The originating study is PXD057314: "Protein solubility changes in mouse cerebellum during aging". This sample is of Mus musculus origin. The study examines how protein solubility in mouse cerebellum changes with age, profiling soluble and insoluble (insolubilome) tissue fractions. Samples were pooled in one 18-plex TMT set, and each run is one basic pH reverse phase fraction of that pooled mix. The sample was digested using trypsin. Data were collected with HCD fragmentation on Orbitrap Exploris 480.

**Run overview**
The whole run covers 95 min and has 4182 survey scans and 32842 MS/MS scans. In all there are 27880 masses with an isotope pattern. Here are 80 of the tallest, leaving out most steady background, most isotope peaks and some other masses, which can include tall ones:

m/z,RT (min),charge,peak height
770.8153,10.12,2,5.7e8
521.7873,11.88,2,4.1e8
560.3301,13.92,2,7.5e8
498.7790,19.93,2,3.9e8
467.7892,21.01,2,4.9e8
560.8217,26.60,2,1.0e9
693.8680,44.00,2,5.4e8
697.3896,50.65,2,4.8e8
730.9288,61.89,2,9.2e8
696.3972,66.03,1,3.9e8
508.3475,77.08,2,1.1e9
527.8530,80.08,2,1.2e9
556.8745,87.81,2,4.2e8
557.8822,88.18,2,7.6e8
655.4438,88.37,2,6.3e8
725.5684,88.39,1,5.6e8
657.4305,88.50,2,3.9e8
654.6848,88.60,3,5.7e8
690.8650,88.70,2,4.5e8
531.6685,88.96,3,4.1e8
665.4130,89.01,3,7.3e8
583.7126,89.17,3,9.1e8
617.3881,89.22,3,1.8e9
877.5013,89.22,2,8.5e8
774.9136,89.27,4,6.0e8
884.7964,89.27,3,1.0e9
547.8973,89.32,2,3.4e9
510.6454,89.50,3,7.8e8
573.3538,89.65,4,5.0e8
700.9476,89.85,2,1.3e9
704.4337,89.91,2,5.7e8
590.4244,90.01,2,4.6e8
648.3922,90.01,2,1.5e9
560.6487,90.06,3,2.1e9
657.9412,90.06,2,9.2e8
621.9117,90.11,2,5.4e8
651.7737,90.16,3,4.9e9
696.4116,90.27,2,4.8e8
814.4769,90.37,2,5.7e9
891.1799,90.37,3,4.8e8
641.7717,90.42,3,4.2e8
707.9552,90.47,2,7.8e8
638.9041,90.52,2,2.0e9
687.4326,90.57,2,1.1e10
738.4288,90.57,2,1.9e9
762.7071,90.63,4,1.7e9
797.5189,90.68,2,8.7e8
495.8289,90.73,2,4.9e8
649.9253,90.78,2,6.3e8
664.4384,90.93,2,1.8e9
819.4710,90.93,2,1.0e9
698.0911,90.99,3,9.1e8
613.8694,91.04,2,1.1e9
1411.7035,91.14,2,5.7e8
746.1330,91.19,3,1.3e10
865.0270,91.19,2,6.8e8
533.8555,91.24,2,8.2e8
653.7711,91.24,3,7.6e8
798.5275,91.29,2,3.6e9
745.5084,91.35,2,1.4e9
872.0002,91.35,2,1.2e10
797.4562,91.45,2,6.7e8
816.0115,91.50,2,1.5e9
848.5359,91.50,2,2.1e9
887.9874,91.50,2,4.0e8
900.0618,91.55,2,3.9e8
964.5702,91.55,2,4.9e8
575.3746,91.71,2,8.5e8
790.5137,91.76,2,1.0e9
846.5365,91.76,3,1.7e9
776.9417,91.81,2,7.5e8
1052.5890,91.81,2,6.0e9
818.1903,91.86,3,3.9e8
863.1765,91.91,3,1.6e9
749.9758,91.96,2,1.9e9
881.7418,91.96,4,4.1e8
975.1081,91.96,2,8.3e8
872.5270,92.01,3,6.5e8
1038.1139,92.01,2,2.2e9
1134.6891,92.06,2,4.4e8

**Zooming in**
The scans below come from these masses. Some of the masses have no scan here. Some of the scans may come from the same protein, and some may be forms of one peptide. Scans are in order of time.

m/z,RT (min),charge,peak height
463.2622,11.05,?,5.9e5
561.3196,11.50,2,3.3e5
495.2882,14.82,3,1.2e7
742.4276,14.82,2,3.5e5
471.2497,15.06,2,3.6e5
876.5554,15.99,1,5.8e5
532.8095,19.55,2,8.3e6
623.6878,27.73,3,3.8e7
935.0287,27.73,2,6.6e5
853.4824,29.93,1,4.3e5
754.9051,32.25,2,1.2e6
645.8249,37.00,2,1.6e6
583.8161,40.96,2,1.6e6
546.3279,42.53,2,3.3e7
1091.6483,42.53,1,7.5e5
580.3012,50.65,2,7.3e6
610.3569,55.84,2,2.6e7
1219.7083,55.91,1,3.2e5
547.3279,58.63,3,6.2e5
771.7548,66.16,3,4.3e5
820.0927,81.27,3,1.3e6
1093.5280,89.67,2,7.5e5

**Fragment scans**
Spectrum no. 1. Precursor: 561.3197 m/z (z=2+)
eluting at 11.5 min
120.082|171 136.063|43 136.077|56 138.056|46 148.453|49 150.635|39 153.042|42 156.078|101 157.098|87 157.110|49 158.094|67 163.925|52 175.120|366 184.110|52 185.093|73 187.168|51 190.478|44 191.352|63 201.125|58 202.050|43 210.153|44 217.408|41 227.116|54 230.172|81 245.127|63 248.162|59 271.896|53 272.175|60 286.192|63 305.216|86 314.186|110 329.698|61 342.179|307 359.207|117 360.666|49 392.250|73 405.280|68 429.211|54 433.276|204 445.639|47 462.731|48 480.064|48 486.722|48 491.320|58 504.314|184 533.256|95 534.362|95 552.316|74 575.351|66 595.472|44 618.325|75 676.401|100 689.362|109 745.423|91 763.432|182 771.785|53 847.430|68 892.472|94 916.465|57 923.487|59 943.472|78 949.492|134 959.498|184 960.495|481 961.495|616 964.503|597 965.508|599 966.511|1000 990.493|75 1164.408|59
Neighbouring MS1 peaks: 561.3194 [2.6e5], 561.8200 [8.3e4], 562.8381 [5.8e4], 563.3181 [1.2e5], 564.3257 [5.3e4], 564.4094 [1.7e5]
Assignments:
- 175.120: y1
- 359.207: y3
- 618.325: y6
- 689.362: y7
- 433.276: b1
- 504.314: b2
- 575.351: b3
- 676.401: b4
- 763.432: b5
- 157.110: y1-H2O
- 158.094: y1-NH3
- 245.127: y2-NH3
- 342.179: y3-NH3
- 429.211: y4-NH3
- 745.423: b5-H2O
- 405.280: a1
- 552.316: p-H2O²⁺
- 305.216: tag ion
Matches:
- [TMTpro]-QAATSPSR | 99%
Source protein: Immunoglobulin superfamily member 8 (Igsf8, Q8R366)

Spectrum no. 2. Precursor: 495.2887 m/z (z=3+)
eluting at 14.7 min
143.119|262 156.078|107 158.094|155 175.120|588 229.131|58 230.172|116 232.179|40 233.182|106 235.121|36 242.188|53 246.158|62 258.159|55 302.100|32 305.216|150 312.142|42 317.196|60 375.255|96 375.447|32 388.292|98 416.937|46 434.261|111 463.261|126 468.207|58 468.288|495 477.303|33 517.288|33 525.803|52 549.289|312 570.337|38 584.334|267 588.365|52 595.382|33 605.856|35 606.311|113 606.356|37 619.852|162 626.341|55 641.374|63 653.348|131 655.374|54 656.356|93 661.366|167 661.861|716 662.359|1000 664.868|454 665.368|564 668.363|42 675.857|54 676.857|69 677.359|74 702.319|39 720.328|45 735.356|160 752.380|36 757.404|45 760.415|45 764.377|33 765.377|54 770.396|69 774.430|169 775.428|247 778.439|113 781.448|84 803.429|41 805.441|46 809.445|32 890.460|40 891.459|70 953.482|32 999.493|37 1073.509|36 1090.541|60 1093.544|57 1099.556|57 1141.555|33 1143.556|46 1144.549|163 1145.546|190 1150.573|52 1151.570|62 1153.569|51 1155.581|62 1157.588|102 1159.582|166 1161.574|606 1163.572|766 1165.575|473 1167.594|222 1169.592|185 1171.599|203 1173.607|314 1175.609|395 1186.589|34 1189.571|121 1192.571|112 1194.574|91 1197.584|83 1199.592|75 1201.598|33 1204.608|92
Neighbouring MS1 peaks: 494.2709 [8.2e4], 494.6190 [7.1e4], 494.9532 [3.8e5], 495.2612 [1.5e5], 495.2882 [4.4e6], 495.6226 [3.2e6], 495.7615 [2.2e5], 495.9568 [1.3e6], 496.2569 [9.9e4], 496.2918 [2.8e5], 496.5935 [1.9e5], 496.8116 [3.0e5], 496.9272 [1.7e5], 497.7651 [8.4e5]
Assignments:
- 175.120: y1
- 246.158: y2
- 317.196: y3
- 375.255: y4²⁺
- 468.288: y6²⁺
- 525.803: y7²⁺
- 434.261: b1
- 549.289: b2
- 606.311: b3
- 735.356: b4
- 584.334: b5²⁺
- 619.852: b6²⁺
- 655.374: b7²⁺
- 158.094: y1-NH3
- 229.131: y2-NH3
- 517.288: y7-NH3²⁺
- 305.216: tag ion
Matches:
- [TMTpro]-EDGEK[TMTpro]AAR | 99%
Source protein: Guanine nucleotide-binding protein G(i) subunit alpha-2 (Gnai2, P08752) (or a close relative)

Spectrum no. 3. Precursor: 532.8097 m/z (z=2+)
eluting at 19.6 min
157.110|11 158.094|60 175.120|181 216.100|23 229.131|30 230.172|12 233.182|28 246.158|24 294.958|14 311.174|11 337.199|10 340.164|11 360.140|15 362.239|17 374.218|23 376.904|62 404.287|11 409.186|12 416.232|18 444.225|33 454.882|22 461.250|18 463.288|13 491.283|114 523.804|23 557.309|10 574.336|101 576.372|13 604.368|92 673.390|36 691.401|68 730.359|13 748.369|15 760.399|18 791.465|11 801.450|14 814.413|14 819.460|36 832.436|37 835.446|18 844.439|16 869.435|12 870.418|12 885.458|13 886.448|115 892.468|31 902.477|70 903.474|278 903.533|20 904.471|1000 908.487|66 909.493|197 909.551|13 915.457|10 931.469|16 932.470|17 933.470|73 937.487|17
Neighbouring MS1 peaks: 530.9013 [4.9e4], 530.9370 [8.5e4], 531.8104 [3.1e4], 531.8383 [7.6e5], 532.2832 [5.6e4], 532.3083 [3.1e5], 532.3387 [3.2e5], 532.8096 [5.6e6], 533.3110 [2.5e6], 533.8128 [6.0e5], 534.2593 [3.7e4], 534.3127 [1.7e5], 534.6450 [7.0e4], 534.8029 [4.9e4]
Assignments:
- 175.120: y1
- 246.158: y2
- 374.218: y3
- 461.250: y4
- 574.336: y5
- 362.239: b1
- 491.283: b2
- 604.368: b3
- 691.401: b4
- 819.460: b5
- 157.110: y1-H2O
- 158.094: y1-NH3
- 229.131: y2-NH3
- 444.225: y4-NH3
- 557.309: y5-NH3
- 673.390: b4-H2O
- 801.450: b5-H2O
- 463.288: a2
- 576.372: a3
- 791.465: a5
- 523.804: p-H2O²⁺
Matches:
- [TMTpro]-GELSQAR | 99%
Source protein: Peripherin (Prph, P15331)

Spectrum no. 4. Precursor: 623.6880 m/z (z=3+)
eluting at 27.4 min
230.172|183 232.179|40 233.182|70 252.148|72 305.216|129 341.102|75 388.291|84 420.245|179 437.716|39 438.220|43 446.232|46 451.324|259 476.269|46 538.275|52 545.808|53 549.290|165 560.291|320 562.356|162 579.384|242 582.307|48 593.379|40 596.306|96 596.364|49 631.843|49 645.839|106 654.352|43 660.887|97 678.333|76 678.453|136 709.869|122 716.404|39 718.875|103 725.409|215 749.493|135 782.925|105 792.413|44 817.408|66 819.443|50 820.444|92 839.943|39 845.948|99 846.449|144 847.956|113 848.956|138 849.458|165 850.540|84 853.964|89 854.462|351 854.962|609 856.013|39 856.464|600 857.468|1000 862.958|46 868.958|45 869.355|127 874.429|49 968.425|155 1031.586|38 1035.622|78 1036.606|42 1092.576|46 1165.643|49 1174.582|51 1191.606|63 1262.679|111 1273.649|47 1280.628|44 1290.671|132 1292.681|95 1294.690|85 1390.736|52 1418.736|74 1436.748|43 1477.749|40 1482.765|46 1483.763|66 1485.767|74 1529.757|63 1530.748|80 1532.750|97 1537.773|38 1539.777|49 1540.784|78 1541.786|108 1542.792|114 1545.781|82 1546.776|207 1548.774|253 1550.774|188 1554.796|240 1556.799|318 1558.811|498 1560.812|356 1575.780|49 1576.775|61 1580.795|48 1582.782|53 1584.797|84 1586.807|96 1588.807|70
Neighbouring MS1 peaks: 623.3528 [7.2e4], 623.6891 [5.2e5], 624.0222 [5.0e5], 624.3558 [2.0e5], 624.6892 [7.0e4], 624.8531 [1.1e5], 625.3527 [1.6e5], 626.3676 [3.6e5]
Assignments:
- 451.324: y1
- 579.384: y2
- 678.453: y3
- 749.493: y4
- 850.540: y5
- 1035.622: y7
- 596.364: y8²⁺
- 660.887: y9²⁺
- 725.409: y10²⁺
- 420.245: b1
- 549.290: b2
- 678.333: b3
- 446.232: b5²⁺
- 1191.606: b8
- 596.306: b8²⁺
- 1290.671: b9
- 645.839: b9²⁺
- 1418.736: b10
- 709.869: b10²⁺
- 562.356: y2-NH3
- 716.404: y10-H2O²⁺
- 817.408: b4-NH3
- 874.429: b5-NH3
- 437.716: b5-NH3²⁺
- 1174.582: b8-NH3
- 1273.649: b9-NH3
- 1262.679: a9
- 1390.736: a10
- 305.216: tag ion
- 438.220: b5-NH3²⁺ M+1
Matches:
- [TMTpro]-DEERGQTAVQK[TMTpro] | 99%
Source protein: Carbonyl reductase [NADPH] 1 (Cbr1, P48758)

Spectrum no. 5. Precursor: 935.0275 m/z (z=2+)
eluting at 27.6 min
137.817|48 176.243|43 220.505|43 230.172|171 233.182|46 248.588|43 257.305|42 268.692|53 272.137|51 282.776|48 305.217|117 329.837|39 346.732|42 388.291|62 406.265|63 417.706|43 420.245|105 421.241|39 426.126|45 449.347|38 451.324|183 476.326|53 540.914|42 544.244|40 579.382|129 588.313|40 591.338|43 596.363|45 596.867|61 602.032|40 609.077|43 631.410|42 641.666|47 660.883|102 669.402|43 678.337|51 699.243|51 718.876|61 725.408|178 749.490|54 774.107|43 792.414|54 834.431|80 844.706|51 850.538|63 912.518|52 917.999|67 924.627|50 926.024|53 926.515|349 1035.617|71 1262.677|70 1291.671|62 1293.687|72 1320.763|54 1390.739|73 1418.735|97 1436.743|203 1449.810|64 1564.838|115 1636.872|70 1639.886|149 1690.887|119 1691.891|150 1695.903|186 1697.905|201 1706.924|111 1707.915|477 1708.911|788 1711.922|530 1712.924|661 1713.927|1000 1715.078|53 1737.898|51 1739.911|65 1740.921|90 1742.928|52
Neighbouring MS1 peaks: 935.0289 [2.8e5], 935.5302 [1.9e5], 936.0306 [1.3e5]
The same neutral mass as scan 4, at another charge and at about the same time. Recurring here: scan 4's y1, y2, y4, y5, y7, y8²⁺, y9²⁺ and y10²⁺.
Assignments:
- 451.324: y1
- 579.382: y2
- 749.490: y4
- 850.538: y5
- 1035.617: y7
- 596.363: y8²⁺
- 1320.763: y9
- 660.883: y9²⁺
- 1449.810: y10
- 725.408: y10²⁺
- 420.245: b1
- 678.337: b3
- 834.431: b4
- 1418.735: b10
- 1390.739: a10
- 926.024: p-H2O²⁺
- 926.515: p-NH3²⁺
- 305.217: tag ion
- 596.867: y8²⁺ M+1
Matches:
- [TMTpro]-DEERGQTAVQK[TMTpro] | 99%
Source protein: Carbonyl reductase [NADPH] 1 (Cbr1, P48758)

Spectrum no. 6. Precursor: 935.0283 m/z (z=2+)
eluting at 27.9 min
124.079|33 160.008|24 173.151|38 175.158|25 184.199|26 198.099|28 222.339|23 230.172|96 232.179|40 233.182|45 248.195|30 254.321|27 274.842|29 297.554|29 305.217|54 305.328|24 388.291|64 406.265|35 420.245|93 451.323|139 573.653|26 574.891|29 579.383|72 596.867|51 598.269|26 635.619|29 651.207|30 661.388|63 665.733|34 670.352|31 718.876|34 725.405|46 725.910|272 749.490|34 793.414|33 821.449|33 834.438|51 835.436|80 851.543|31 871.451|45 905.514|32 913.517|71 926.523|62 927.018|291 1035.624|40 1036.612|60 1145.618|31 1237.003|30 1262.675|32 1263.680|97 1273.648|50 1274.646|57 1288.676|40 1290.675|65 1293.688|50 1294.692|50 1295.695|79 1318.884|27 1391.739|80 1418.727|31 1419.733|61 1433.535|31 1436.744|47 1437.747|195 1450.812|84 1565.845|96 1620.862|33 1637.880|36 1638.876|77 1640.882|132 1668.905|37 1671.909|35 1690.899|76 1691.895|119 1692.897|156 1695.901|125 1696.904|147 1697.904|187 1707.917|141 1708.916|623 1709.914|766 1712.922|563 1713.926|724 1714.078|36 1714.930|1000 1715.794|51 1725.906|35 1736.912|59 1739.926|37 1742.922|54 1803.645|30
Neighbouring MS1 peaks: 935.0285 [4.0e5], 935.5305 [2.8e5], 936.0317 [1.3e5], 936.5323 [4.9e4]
The same neutral mass as scan 4, in a different charge state and at about the same time. The peaks in common include scan 4's b1, b9, b10, y1, y2, y4, y7 and y10²⁺.
Assignments:
- 451.323: y1
- 579.383: y2
- 749.490: y4
- 1035.624: y7
- 725.405: y10²⁺
- 420.245: b1
- 834.438: b4
- 1290.675: b9
- 1418.727: b10
- 1273.648: b9-NH3
- 1262.675: a9
- 926.523: p-NH3²⁺
- 305.217: tag ion
- 1274.646: b9-NH3 M+1
Matches:
- [TMTpro]-DEERGQTAVQK[TMTpro] | 90%
Source protein: Carbonyl reductase [NADPH] 1 (Cbr1, P48758)

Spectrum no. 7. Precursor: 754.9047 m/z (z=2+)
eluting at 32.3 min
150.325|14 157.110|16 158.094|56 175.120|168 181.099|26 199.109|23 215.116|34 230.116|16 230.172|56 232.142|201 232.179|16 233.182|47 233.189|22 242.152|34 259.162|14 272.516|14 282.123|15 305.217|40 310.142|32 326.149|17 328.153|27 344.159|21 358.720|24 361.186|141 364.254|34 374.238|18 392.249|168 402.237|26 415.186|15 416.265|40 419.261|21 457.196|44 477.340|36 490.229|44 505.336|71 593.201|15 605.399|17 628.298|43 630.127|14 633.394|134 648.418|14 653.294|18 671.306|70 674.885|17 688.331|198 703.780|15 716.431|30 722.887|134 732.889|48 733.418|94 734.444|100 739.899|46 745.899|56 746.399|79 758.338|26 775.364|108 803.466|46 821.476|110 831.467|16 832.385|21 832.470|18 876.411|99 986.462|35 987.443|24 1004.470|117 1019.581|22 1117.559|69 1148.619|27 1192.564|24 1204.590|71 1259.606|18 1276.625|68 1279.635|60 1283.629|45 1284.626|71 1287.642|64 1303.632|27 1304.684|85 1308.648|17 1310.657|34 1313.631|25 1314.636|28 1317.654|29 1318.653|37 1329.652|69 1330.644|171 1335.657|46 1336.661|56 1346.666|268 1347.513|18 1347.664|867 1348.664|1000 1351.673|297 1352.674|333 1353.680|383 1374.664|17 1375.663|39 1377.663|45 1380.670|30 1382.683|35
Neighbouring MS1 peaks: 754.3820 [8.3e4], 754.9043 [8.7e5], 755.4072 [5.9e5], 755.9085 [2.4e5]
Assignments:
- 175.120: y1
- 232.142: y2
- 361.186: y3
- 490.229: y4
- 688.331: y6
- 775.364: y7
- 876.411: y8
- 1004.470: y9
- 1117.559: y10
- 392.249: b1
- 505.336: b2
- 633.394: b3
- 734.444: b4
- 821.476: b5
- 1019.581: b7
- 1148.619: b8
- 157.110: y1-H2O
- 158.094: y1-NH3
- 215.116: y2-NH3
- 344.159: y3-NH3
- 671.306: y6-NH3
- 758.338: y7-NH3
- 986.462: y9-H2O
- 987.443: y9-NH3
- 716.431: b4-H2O
- 803.466: b5-H2O
- 1317.654: b10-NH3
- 364.254: a1
- 477.340: a2
- 605.399: a3
- 745.899: p-H2O²⁺
- 310.142: PTE-H2O internal
- 328.153: PTE internal
- 415.186: SPTE internal
- 457.196: PTEE internal
- 305.217: tag ion
- 746.399: p-H2O²⁺ M+1
- 1318.653: b10-NH3 M+1
Matches:
- [TMTpro]-SIQTSPTEEGR | 99%
Source protein: Formin-2 (Fmn2, Q9JL04)

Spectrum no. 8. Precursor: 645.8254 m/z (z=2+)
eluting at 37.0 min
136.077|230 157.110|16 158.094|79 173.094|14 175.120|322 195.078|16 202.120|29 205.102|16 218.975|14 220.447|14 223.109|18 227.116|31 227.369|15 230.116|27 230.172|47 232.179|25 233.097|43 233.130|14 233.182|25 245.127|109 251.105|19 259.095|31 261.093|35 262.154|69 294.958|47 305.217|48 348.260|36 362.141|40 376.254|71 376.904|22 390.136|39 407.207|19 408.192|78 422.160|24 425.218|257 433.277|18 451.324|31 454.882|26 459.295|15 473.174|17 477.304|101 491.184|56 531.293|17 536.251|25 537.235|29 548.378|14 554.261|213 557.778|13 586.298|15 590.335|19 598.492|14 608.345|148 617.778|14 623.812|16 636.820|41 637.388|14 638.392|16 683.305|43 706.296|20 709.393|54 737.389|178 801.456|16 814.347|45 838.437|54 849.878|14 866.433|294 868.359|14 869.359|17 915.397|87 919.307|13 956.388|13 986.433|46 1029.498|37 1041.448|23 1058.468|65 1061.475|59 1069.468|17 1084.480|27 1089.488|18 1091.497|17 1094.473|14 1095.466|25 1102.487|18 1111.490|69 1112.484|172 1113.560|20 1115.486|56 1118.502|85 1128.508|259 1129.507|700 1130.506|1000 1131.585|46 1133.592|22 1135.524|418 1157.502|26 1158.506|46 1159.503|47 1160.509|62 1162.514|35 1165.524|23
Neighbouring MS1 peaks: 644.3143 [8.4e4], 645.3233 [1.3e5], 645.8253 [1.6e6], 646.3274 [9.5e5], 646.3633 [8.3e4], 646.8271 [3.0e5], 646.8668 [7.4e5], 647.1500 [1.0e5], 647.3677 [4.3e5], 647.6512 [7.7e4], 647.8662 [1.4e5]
Assignments:
- 175.120: y1
- 262.154: y2
- 425.218: y3
- 554.261: y4
- 683.305: y5
- 814.347: y6
- 915.397: y7
- 376.254: b1
- 477.304: b2
- 608.345: b3
- 737.389: b4
- 866.433: b5
- 1029.498: b6
- 157.110: y1-H2O
- 158.094: y1-NH3
- 245.127: y2-NH3
- 407.207: y3-H2O
- 408.192: y3-NH3
- 536.251: y4-H2O
- 537.235: y4-NH3
- 459.295: b2-H2O
- 590.335: b3-H2O
- 348.260: a1
- 709.393: a4
- 838.437: a5
- 636.820: p-H2O²⁺
- 362.141: TME internal
- 390.136: MEE internal
- 422.160: EEY internal
- 491.184: TMEE internal
- 136.077: Y immonium
- 305.217: tag ion
Matches:
- [TMTpro]-ATMEEYSR | 99%
Source protein: Unconventional myosin-X (Myo10, F8VQB6)

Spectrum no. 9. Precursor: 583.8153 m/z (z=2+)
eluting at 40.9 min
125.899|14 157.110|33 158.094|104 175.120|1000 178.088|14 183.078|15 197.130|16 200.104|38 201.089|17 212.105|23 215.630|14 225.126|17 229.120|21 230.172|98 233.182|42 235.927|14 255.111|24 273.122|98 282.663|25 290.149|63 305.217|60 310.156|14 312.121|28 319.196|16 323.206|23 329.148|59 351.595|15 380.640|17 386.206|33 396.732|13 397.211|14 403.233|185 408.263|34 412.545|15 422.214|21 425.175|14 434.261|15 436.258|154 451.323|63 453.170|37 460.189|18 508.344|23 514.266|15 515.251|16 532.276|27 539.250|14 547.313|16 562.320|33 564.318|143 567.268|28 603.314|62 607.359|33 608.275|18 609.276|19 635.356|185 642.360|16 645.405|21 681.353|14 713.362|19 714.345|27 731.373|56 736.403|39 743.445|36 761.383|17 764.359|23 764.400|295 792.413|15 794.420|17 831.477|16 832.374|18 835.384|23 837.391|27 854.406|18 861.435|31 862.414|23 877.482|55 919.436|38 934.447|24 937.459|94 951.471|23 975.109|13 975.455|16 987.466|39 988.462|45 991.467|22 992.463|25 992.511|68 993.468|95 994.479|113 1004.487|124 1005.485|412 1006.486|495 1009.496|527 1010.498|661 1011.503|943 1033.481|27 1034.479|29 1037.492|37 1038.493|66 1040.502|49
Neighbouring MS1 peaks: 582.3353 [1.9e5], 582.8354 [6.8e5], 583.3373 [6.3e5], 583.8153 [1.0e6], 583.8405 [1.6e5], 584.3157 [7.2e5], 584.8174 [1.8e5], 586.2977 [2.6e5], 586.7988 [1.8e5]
Assignments:
- 175.120: y1
- 290.149: y2
- 403.233: y3
- 532.276: y4
- 603.314: y5
- 731.373: y6
- 436.258: b1
- 564.318: b2
- 635.356: b3
- 764.400: b4
- 877.482: b5
- 992.511: b6
- 157.110: y1-H2O
- 158.094: y1-NH3
- 273.122: y2-NH3
- 386.206: y3-NH3
- 514.266: y4-H2O
- 515.251: y4-NH3
- 713.362: y6-H2O
- 714.345: y6-NH3
- 408.263: a1
- 607.359: a3
- 736.403: a4
- 329.148: QAE internal
- 305.217: tag ion
Matches:
- [TMTpro]-MQAEIDR | 99%
Source protein: unspecific monooxygenase (Cyp2j9, Q9CRQ9)

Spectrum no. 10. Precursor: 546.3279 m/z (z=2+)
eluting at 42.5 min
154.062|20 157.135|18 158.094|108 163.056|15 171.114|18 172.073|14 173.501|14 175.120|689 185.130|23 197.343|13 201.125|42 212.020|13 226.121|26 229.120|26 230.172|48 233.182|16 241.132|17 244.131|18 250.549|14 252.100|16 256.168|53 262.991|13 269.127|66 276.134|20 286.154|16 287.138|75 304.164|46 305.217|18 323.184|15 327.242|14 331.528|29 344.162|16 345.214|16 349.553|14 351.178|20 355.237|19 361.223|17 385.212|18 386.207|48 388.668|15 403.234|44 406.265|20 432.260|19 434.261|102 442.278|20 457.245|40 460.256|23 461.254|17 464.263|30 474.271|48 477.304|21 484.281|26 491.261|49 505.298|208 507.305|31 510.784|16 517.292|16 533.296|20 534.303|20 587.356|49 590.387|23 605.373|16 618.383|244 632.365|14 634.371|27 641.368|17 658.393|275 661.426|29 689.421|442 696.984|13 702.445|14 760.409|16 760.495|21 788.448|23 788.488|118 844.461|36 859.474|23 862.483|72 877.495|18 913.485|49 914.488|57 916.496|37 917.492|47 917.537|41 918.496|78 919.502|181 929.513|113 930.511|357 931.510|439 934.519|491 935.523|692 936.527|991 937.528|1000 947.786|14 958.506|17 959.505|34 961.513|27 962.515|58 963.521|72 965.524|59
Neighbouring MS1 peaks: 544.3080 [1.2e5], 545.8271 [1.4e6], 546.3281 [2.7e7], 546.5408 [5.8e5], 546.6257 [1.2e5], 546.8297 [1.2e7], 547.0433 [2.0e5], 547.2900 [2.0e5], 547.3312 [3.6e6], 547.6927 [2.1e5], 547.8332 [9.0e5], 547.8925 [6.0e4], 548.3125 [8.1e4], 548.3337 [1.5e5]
Assignments:
- 175.120: y1
- 304.164: y2
- 403.234: y3
- 474.271: y4
- 587.356: y5
- 658.393: y6
- 434.261: b1
- 505.298: b2
- 618.383: b3
- 689.421: b4
- 788.488: b5
- 917.537: b6
- 158.094: y1-NH3
- 286.154: y2-H2O
- 287.138: y2-NH3
- 386.207: y3-NH3
- 457.245: y4-NH3
- 641.368: y6-NH3
- 406.265: a1
- 477.304: a2
- 590.387: a3
- 661.426: a4
- 760.495: a5
- 256.168: ALA internal
- 355.237: ALAV internal
- 305.217: tag ion
Matches:
- [TMTpro]-EALAVER | 99%
Source protein: Lon protease homolog, mitochondrial (Lonp1, Q8CGK3)

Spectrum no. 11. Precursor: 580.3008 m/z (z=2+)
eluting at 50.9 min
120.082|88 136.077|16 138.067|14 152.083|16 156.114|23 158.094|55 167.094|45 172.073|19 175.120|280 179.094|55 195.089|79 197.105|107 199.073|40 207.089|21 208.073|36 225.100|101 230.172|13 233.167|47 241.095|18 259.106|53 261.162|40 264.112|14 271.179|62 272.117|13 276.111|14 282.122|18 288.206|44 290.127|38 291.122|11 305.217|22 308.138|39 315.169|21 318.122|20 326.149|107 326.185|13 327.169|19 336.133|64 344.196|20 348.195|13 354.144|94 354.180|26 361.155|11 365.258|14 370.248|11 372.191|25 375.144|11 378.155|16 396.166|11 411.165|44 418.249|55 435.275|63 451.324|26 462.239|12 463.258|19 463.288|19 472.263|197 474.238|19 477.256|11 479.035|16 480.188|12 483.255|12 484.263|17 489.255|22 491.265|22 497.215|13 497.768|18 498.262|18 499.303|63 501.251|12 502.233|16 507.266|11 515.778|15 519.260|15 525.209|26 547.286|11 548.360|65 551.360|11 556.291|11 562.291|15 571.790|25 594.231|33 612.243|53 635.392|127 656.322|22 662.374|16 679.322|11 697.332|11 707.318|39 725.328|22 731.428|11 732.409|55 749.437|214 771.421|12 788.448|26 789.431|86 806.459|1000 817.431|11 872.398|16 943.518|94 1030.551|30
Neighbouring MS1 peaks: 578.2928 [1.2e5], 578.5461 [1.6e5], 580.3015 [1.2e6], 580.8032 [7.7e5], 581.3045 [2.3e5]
Assignments:
- 175.120: y1
- 288.206: y2
- 435.275: y3
- 548.360: y4
- 635.392: y5
- 749.437: y6
- 806.459: y7
- 943.518: y8
- 472.263: y8²⁺
- 1030.551: y9
- 515.778: y9²⁺
- 354.144: b3
- 411.165: b4
- 525.209: b5
- 612.243: b6
- 725.328: b7
- 872.398: b8
- 158.094: y1-NH3
- 271.179: y2-NH3
- 418.249: y3-NH3
- 731.428: y6-H2O
- 732.409: y6-NH3
- 788.448: y7-H2O
- 789.431: y7-NH3
- 463.258: y8-H2O²⁺
- 507.266: y9-NH3²⁺
- 199.073: b2-H2O
- 336.133: b3-H2O
- 594.231: b6-H2O
- 707.318: b7-H2O
- 326.149: a3
- 497.215: a5
- 697.332: a7
- 571.790: p-NH3²⁺
- 167.094: HG-CO internal
- 172.073: GN internal
- 195.089: HG internal
- 197.105: SH-CO internal
- 207.089: SH-H2O internal
- 225.100: SH internal
- 233.167: LF-CO internal
- 241.095: GNS-H2O internal
- 259.106: GNS internal
- 261.162: LF internal
- 264.112: SHG-H2O internal
- 282.122: SHG internal
- 315.169: NSL internal
- 348.195: SLF internal
- 372.191: GNSL internal
- 396.166: SHGN internal
- 462.239: NSLF internal
- 120.082: F immonium
Matches:
- [Acetyl]-SSHGNSLFLR | 99%
Source protein: Excitatory amino acid transporter 4 (Slc1a6, O35544)

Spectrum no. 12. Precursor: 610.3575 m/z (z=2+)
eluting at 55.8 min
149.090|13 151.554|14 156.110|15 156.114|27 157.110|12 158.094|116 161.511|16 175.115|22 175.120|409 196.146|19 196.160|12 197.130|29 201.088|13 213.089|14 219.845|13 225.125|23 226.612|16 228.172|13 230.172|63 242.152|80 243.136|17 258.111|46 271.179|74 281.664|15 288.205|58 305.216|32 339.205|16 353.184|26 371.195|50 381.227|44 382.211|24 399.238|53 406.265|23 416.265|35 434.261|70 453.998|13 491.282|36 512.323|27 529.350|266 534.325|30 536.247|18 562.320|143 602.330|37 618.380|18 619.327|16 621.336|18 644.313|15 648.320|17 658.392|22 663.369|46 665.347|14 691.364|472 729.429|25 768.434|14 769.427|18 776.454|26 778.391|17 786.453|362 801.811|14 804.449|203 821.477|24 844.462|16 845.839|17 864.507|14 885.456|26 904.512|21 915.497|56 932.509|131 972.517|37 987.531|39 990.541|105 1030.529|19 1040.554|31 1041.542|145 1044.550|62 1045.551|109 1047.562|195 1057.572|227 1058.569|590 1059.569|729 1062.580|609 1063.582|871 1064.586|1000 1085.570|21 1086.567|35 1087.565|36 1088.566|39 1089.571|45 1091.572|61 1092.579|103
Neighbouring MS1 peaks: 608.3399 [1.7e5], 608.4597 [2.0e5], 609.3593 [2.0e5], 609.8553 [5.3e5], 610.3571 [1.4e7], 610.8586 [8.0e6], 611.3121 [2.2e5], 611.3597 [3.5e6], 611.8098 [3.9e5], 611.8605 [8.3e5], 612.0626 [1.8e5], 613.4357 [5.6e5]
Assignments:
- 175.120: y1
- 288.205: y2
- 416.265: y3
- 529.350: y4
- 658.392: y5
- 729.429: y6
- 786.453: y7
- 434.261: b1
- 491.282: b2
- 562.320: b3
- 691.364: b4
- 804.449: b5
- 932.509: b6
- 157.110: y1-H2O
- 158.094: y1-NH3
- 271.179: y2-NH3
- 399.238: y3-NH3
- 512.323: y4-NH3
- 769.427: y7-NH3
- 406.265: a1
- 534.325: a3
- 663.369: a4
- 776.454: a5
- 904.512: a6
- 258.111: GAE internal
- 353.184: ELQ-H2O internal
- 371.195: ELQ internal
- 305.216: tag ion
Matches:
- [TMTpro]-EGAELQLR | 99%
Source protein: Lysosomal alpha-glucosidase (Gaa, P70699)

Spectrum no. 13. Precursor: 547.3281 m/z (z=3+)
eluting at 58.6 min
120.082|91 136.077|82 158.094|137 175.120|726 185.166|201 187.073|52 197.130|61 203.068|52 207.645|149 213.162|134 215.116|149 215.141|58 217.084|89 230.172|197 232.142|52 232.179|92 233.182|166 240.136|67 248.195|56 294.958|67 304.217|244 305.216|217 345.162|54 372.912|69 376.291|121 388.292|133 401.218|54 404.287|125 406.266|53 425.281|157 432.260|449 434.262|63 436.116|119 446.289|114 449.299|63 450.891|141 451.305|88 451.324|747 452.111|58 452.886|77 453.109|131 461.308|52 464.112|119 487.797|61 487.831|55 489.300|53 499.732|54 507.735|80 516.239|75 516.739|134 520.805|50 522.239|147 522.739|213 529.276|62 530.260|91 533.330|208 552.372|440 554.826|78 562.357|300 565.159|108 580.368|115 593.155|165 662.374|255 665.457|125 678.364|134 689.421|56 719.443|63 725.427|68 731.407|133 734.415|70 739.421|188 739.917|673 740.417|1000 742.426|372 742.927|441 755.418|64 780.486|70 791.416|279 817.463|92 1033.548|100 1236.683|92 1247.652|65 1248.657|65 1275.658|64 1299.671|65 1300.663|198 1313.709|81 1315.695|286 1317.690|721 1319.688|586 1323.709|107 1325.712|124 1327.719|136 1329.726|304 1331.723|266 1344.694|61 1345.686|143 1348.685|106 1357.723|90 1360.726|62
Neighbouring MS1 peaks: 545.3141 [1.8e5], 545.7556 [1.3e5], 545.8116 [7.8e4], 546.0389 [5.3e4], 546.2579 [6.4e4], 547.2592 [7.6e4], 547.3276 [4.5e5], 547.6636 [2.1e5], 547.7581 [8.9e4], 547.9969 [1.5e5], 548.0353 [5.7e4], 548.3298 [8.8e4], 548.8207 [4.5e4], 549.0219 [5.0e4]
Assignments:
- 175.120: y1
- 304.217: y2²⁺
- 425.281: y4²⁺
- 1236.683: y7
- 404.287: b1
- 533.330: b2
- 662.374: b3
- 791.416: b4
- 1033.548: b6
- 158.094: y1-NH3
- 719.443: y3-NH3
- 376.291: a1
- 305.216: tag ion
Matches:
- [TMTpro]-VEEELEK[TMTpro]R | 98%
Source protein: Arginine and glutamate-rich protein 1 (Arglu1, Q3UL36)

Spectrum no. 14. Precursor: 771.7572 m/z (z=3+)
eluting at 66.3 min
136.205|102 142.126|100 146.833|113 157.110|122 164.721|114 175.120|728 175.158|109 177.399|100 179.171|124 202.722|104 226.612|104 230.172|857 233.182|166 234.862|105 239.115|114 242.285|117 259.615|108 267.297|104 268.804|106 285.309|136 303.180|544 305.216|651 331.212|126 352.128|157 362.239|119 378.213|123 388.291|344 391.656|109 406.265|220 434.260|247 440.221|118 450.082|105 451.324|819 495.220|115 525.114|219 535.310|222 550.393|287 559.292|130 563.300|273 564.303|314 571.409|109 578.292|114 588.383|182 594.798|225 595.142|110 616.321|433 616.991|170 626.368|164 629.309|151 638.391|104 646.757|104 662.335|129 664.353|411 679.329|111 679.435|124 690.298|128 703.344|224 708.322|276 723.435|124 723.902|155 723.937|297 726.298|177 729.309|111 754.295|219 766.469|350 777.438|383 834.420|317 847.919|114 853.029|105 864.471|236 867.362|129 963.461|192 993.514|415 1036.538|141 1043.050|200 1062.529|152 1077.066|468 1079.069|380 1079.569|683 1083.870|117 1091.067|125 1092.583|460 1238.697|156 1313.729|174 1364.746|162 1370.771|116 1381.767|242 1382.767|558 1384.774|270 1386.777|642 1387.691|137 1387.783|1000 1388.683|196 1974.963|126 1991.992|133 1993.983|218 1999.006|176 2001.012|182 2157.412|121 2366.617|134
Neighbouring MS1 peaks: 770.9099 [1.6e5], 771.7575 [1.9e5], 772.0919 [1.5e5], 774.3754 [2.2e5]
Assignments:
- 175.120: y1
- 303.180: y2
- 662.335: y5
- 834.420: y7
- 963.461: y8
- 1062.529: y9
- 434.260: b1
- 563.300: b2
- 626.368: b5²⁺
- 157.110: y1-H2O
- 406.265: a1
- 535.310: a2
- 305.216: tag ion
Matches:
- [TMTpro]-EEQQK[TMTpro]VEATMVEQR | 90%
Source protein: Small ribosomal subunit protein uS5m (Mrps5, Q99N87)
Apparently also in the isolation window: [TMTpro]-TEEISEVK[TMTpro] [z=2] - y1 451.324, y2 550.393, b3 664.353, y3 679.435, y4 766.469, b4 777.438, b5 864.471, b6 993.514, b7 1092.583

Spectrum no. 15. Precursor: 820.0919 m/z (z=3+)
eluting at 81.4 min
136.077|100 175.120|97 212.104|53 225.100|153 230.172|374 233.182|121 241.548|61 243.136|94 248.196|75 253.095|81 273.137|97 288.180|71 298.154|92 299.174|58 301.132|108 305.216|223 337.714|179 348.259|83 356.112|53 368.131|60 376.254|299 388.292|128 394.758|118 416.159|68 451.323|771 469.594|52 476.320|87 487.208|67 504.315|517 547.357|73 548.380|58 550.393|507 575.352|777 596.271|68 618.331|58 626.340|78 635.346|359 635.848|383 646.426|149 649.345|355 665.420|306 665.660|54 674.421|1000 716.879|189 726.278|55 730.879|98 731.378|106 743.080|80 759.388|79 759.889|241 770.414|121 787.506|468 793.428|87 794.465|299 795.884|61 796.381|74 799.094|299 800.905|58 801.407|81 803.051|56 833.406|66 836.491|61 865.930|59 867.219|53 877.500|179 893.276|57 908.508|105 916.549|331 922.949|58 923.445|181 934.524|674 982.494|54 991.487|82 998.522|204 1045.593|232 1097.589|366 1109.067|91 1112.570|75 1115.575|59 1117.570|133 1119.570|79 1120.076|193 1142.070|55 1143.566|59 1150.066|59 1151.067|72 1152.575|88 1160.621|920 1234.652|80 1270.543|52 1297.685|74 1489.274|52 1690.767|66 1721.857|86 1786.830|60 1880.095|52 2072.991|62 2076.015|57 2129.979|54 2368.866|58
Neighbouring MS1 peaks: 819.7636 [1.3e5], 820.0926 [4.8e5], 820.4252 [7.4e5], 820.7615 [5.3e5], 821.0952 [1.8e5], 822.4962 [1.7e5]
Assignments:
- 451.323: y1
- 550.393: y2
- 665.420: y3
- 794.465: y4
- 998.522: y6
- 376.254: b1
- 504.315: b2
- 575.352: b3
- 674.421: b4
- 787.506: b5
- 916.549: b6
- 1045.593: b7
- 1160.621: b8
- 1297.685: b9
- 649.345: b9²⁺
- 730.879: b10²⁺
- 759.388: b11²⁺
- 877.500: y5-CH4SO
- 934.524: y6-CH4SO
- 1097.589: y7-CH4SO
- 1234.652: y8-CH4SO
- 348.259: a1
- 476.320: a2
- 547.357: a3
- 646.426: a4
- 225.100: DH-CO internal
- 243.136: LE internal
- 253.095: DH internal
- 273.137: HY-CO internal
- 299.174: QAV internal
- 301.132: HY internal
- 368.131: YGM[Oxidation] internal
- 416.159: DHY internal
- 487.208: LEED internal
- 136.077: Y immonium
- 305.216: tag ion
- 731.378: b10²⁺ M+1
Matches:
- [TMTpro]-AQAVLEEDHYGM[Oxidation]EDVK[TMTpro] | 99%
Source protein: Lon protease homolog, mitochondrial (Lonp1, Q8CGK3)

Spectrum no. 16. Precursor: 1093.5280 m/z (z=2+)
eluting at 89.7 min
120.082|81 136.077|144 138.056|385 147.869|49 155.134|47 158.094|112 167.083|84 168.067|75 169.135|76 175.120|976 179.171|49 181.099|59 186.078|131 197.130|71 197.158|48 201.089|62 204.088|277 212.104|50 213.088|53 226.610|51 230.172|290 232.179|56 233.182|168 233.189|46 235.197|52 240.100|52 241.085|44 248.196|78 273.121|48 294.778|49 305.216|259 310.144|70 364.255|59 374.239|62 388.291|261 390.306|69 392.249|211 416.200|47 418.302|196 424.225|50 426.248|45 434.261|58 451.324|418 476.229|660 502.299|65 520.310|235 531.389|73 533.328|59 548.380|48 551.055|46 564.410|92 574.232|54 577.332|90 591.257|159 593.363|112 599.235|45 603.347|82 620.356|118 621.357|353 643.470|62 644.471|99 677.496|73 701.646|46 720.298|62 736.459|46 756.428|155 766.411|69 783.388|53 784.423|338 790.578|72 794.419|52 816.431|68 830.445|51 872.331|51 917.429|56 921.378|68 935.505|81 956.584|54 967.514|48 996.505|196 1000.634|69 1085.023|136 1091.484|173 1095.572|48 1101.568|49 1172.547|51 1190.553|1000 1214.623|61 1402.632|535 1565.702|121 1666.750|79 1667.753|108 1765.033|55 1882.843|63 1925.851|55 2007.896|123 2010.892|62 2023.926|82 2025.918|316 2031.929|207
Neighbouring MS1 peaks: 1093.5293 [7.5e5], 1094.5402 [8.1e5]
Assignments:
- 175.120: y1
- 476.229: y3
- 591.257: y4
- 720.298: y5
- 921.378: y7
- 1091.484: y9
- 1190.553: y10
- 1402.632: y12
- 1565.702: y13
- 1666.750: y14
- 392.249: b1
- 520.310: b2
- 621.357: b3
- 784.423: b4
- 996.505: b6
- 1095.572: b7
- 158.094: y1-NH3
- 273.121: y2-NH3
- 574.232: y4-NH3
- 1172.547: y10-H2O
- 502.299: b2-H2O
- 603.347: b3-H2O
- 766.411: b4-H2O
- 364.255: a1
- 593.363: a3
- 756.428: a4
- 1085.023: p-NH3²⁺
- 213.088: PD internal
- 136.077: Y immonium
- 305.216: tag ion
- 1667.753: y14 M+1
Matches:
- [TMTpro]-SQTYPDVGLSNEDWDR | 99%
Source protein: Glutamate receptor-interacting protein 1 (Grip1, Q925T6)

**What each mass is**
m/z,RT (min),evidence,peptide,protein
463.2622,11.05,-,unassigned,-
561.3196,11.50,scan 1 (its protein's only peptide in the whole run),[TMTpro]-QAATSPSR,Igsf8 (rests on one peptide)
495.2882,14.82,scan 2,[TMTpro]-EDGEK[TMTpro]AAR,Gnai2 (or a close relative)
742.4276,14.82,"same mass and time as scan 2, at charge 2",[TMTpro]-EDGEK[TMTpro]AAR,Gnai2 (or a close relative)
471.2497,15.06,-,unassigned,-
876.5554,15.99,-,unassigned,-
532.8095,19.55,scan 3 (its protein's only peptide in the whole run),[TMTpro]-GELSQAR,Prph (rests on one peptide)
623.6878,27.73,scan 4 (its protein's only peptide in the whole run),[TMTpro]-DEERGQTAVQK[TMTpro],Cbr1 (rests on one peptide)
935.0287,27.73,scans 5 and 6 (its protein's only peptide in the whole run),[TMTpro]-DEERGQTAVQK[TMTpro],Cbr1 (rests on one peptide)
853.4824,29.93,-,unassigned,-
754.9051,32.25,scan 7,[TMTpro]-SIQTSPTEEGR,Fmn2
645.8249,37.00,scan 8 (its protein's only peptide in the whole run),[TMTpro]-ATMEEYSR,Myo10 (rests on one peptide)
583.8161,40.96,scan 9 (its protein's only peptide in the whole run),[TMTpro]-MQAEIDR,Cyp2j9 (rests on one peptide)
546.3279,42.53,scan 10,[TMTpro]-EALAVER,Lonp1
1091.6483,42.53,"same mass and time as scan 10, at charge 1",[TMTpro]-EALAVER,Lonp1
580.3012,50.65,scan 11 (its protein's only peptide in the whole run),[Acetyl]-SSHGNSLFLR,Slc1a6 (rests on one peptide)
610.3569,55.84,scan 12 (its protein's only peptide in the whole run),[TMTpro]-EGAELQLR,Gaa (rests on one peptide)
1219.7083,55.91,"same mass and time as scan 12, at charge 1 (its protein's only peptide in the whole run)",[TMTpro]-EGAELQLR,Gaa (rests on one peptide)
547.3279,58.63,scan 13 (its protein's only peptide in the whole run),[TMTpro]-VEEELEK[TMTpro]R,Arglu1 (rests on one peptide)
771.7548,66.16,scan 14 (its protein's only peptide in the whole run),[TMTpro]-EEQQK[TMTpro]VEATMVEQR,Mrps5 (rests on one peptide)
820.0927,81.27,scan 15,[TMTpro]-AQAVLEEDHYGM[Oxidation]EDVK[TMTpro],Lonp1
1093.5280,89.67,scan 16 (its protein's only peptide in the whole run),[TMTpro]-SQTYPDVGLSNEDWDR,Grip1 (rests on one peptide)

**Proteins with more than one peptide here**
- Scans 10 and 15: 2 peptides of Lon protease homolog, mitochondrial (Lonp1, Q8CGK3). These scans cover residues 472-487 and 943-949 of its 949 residues.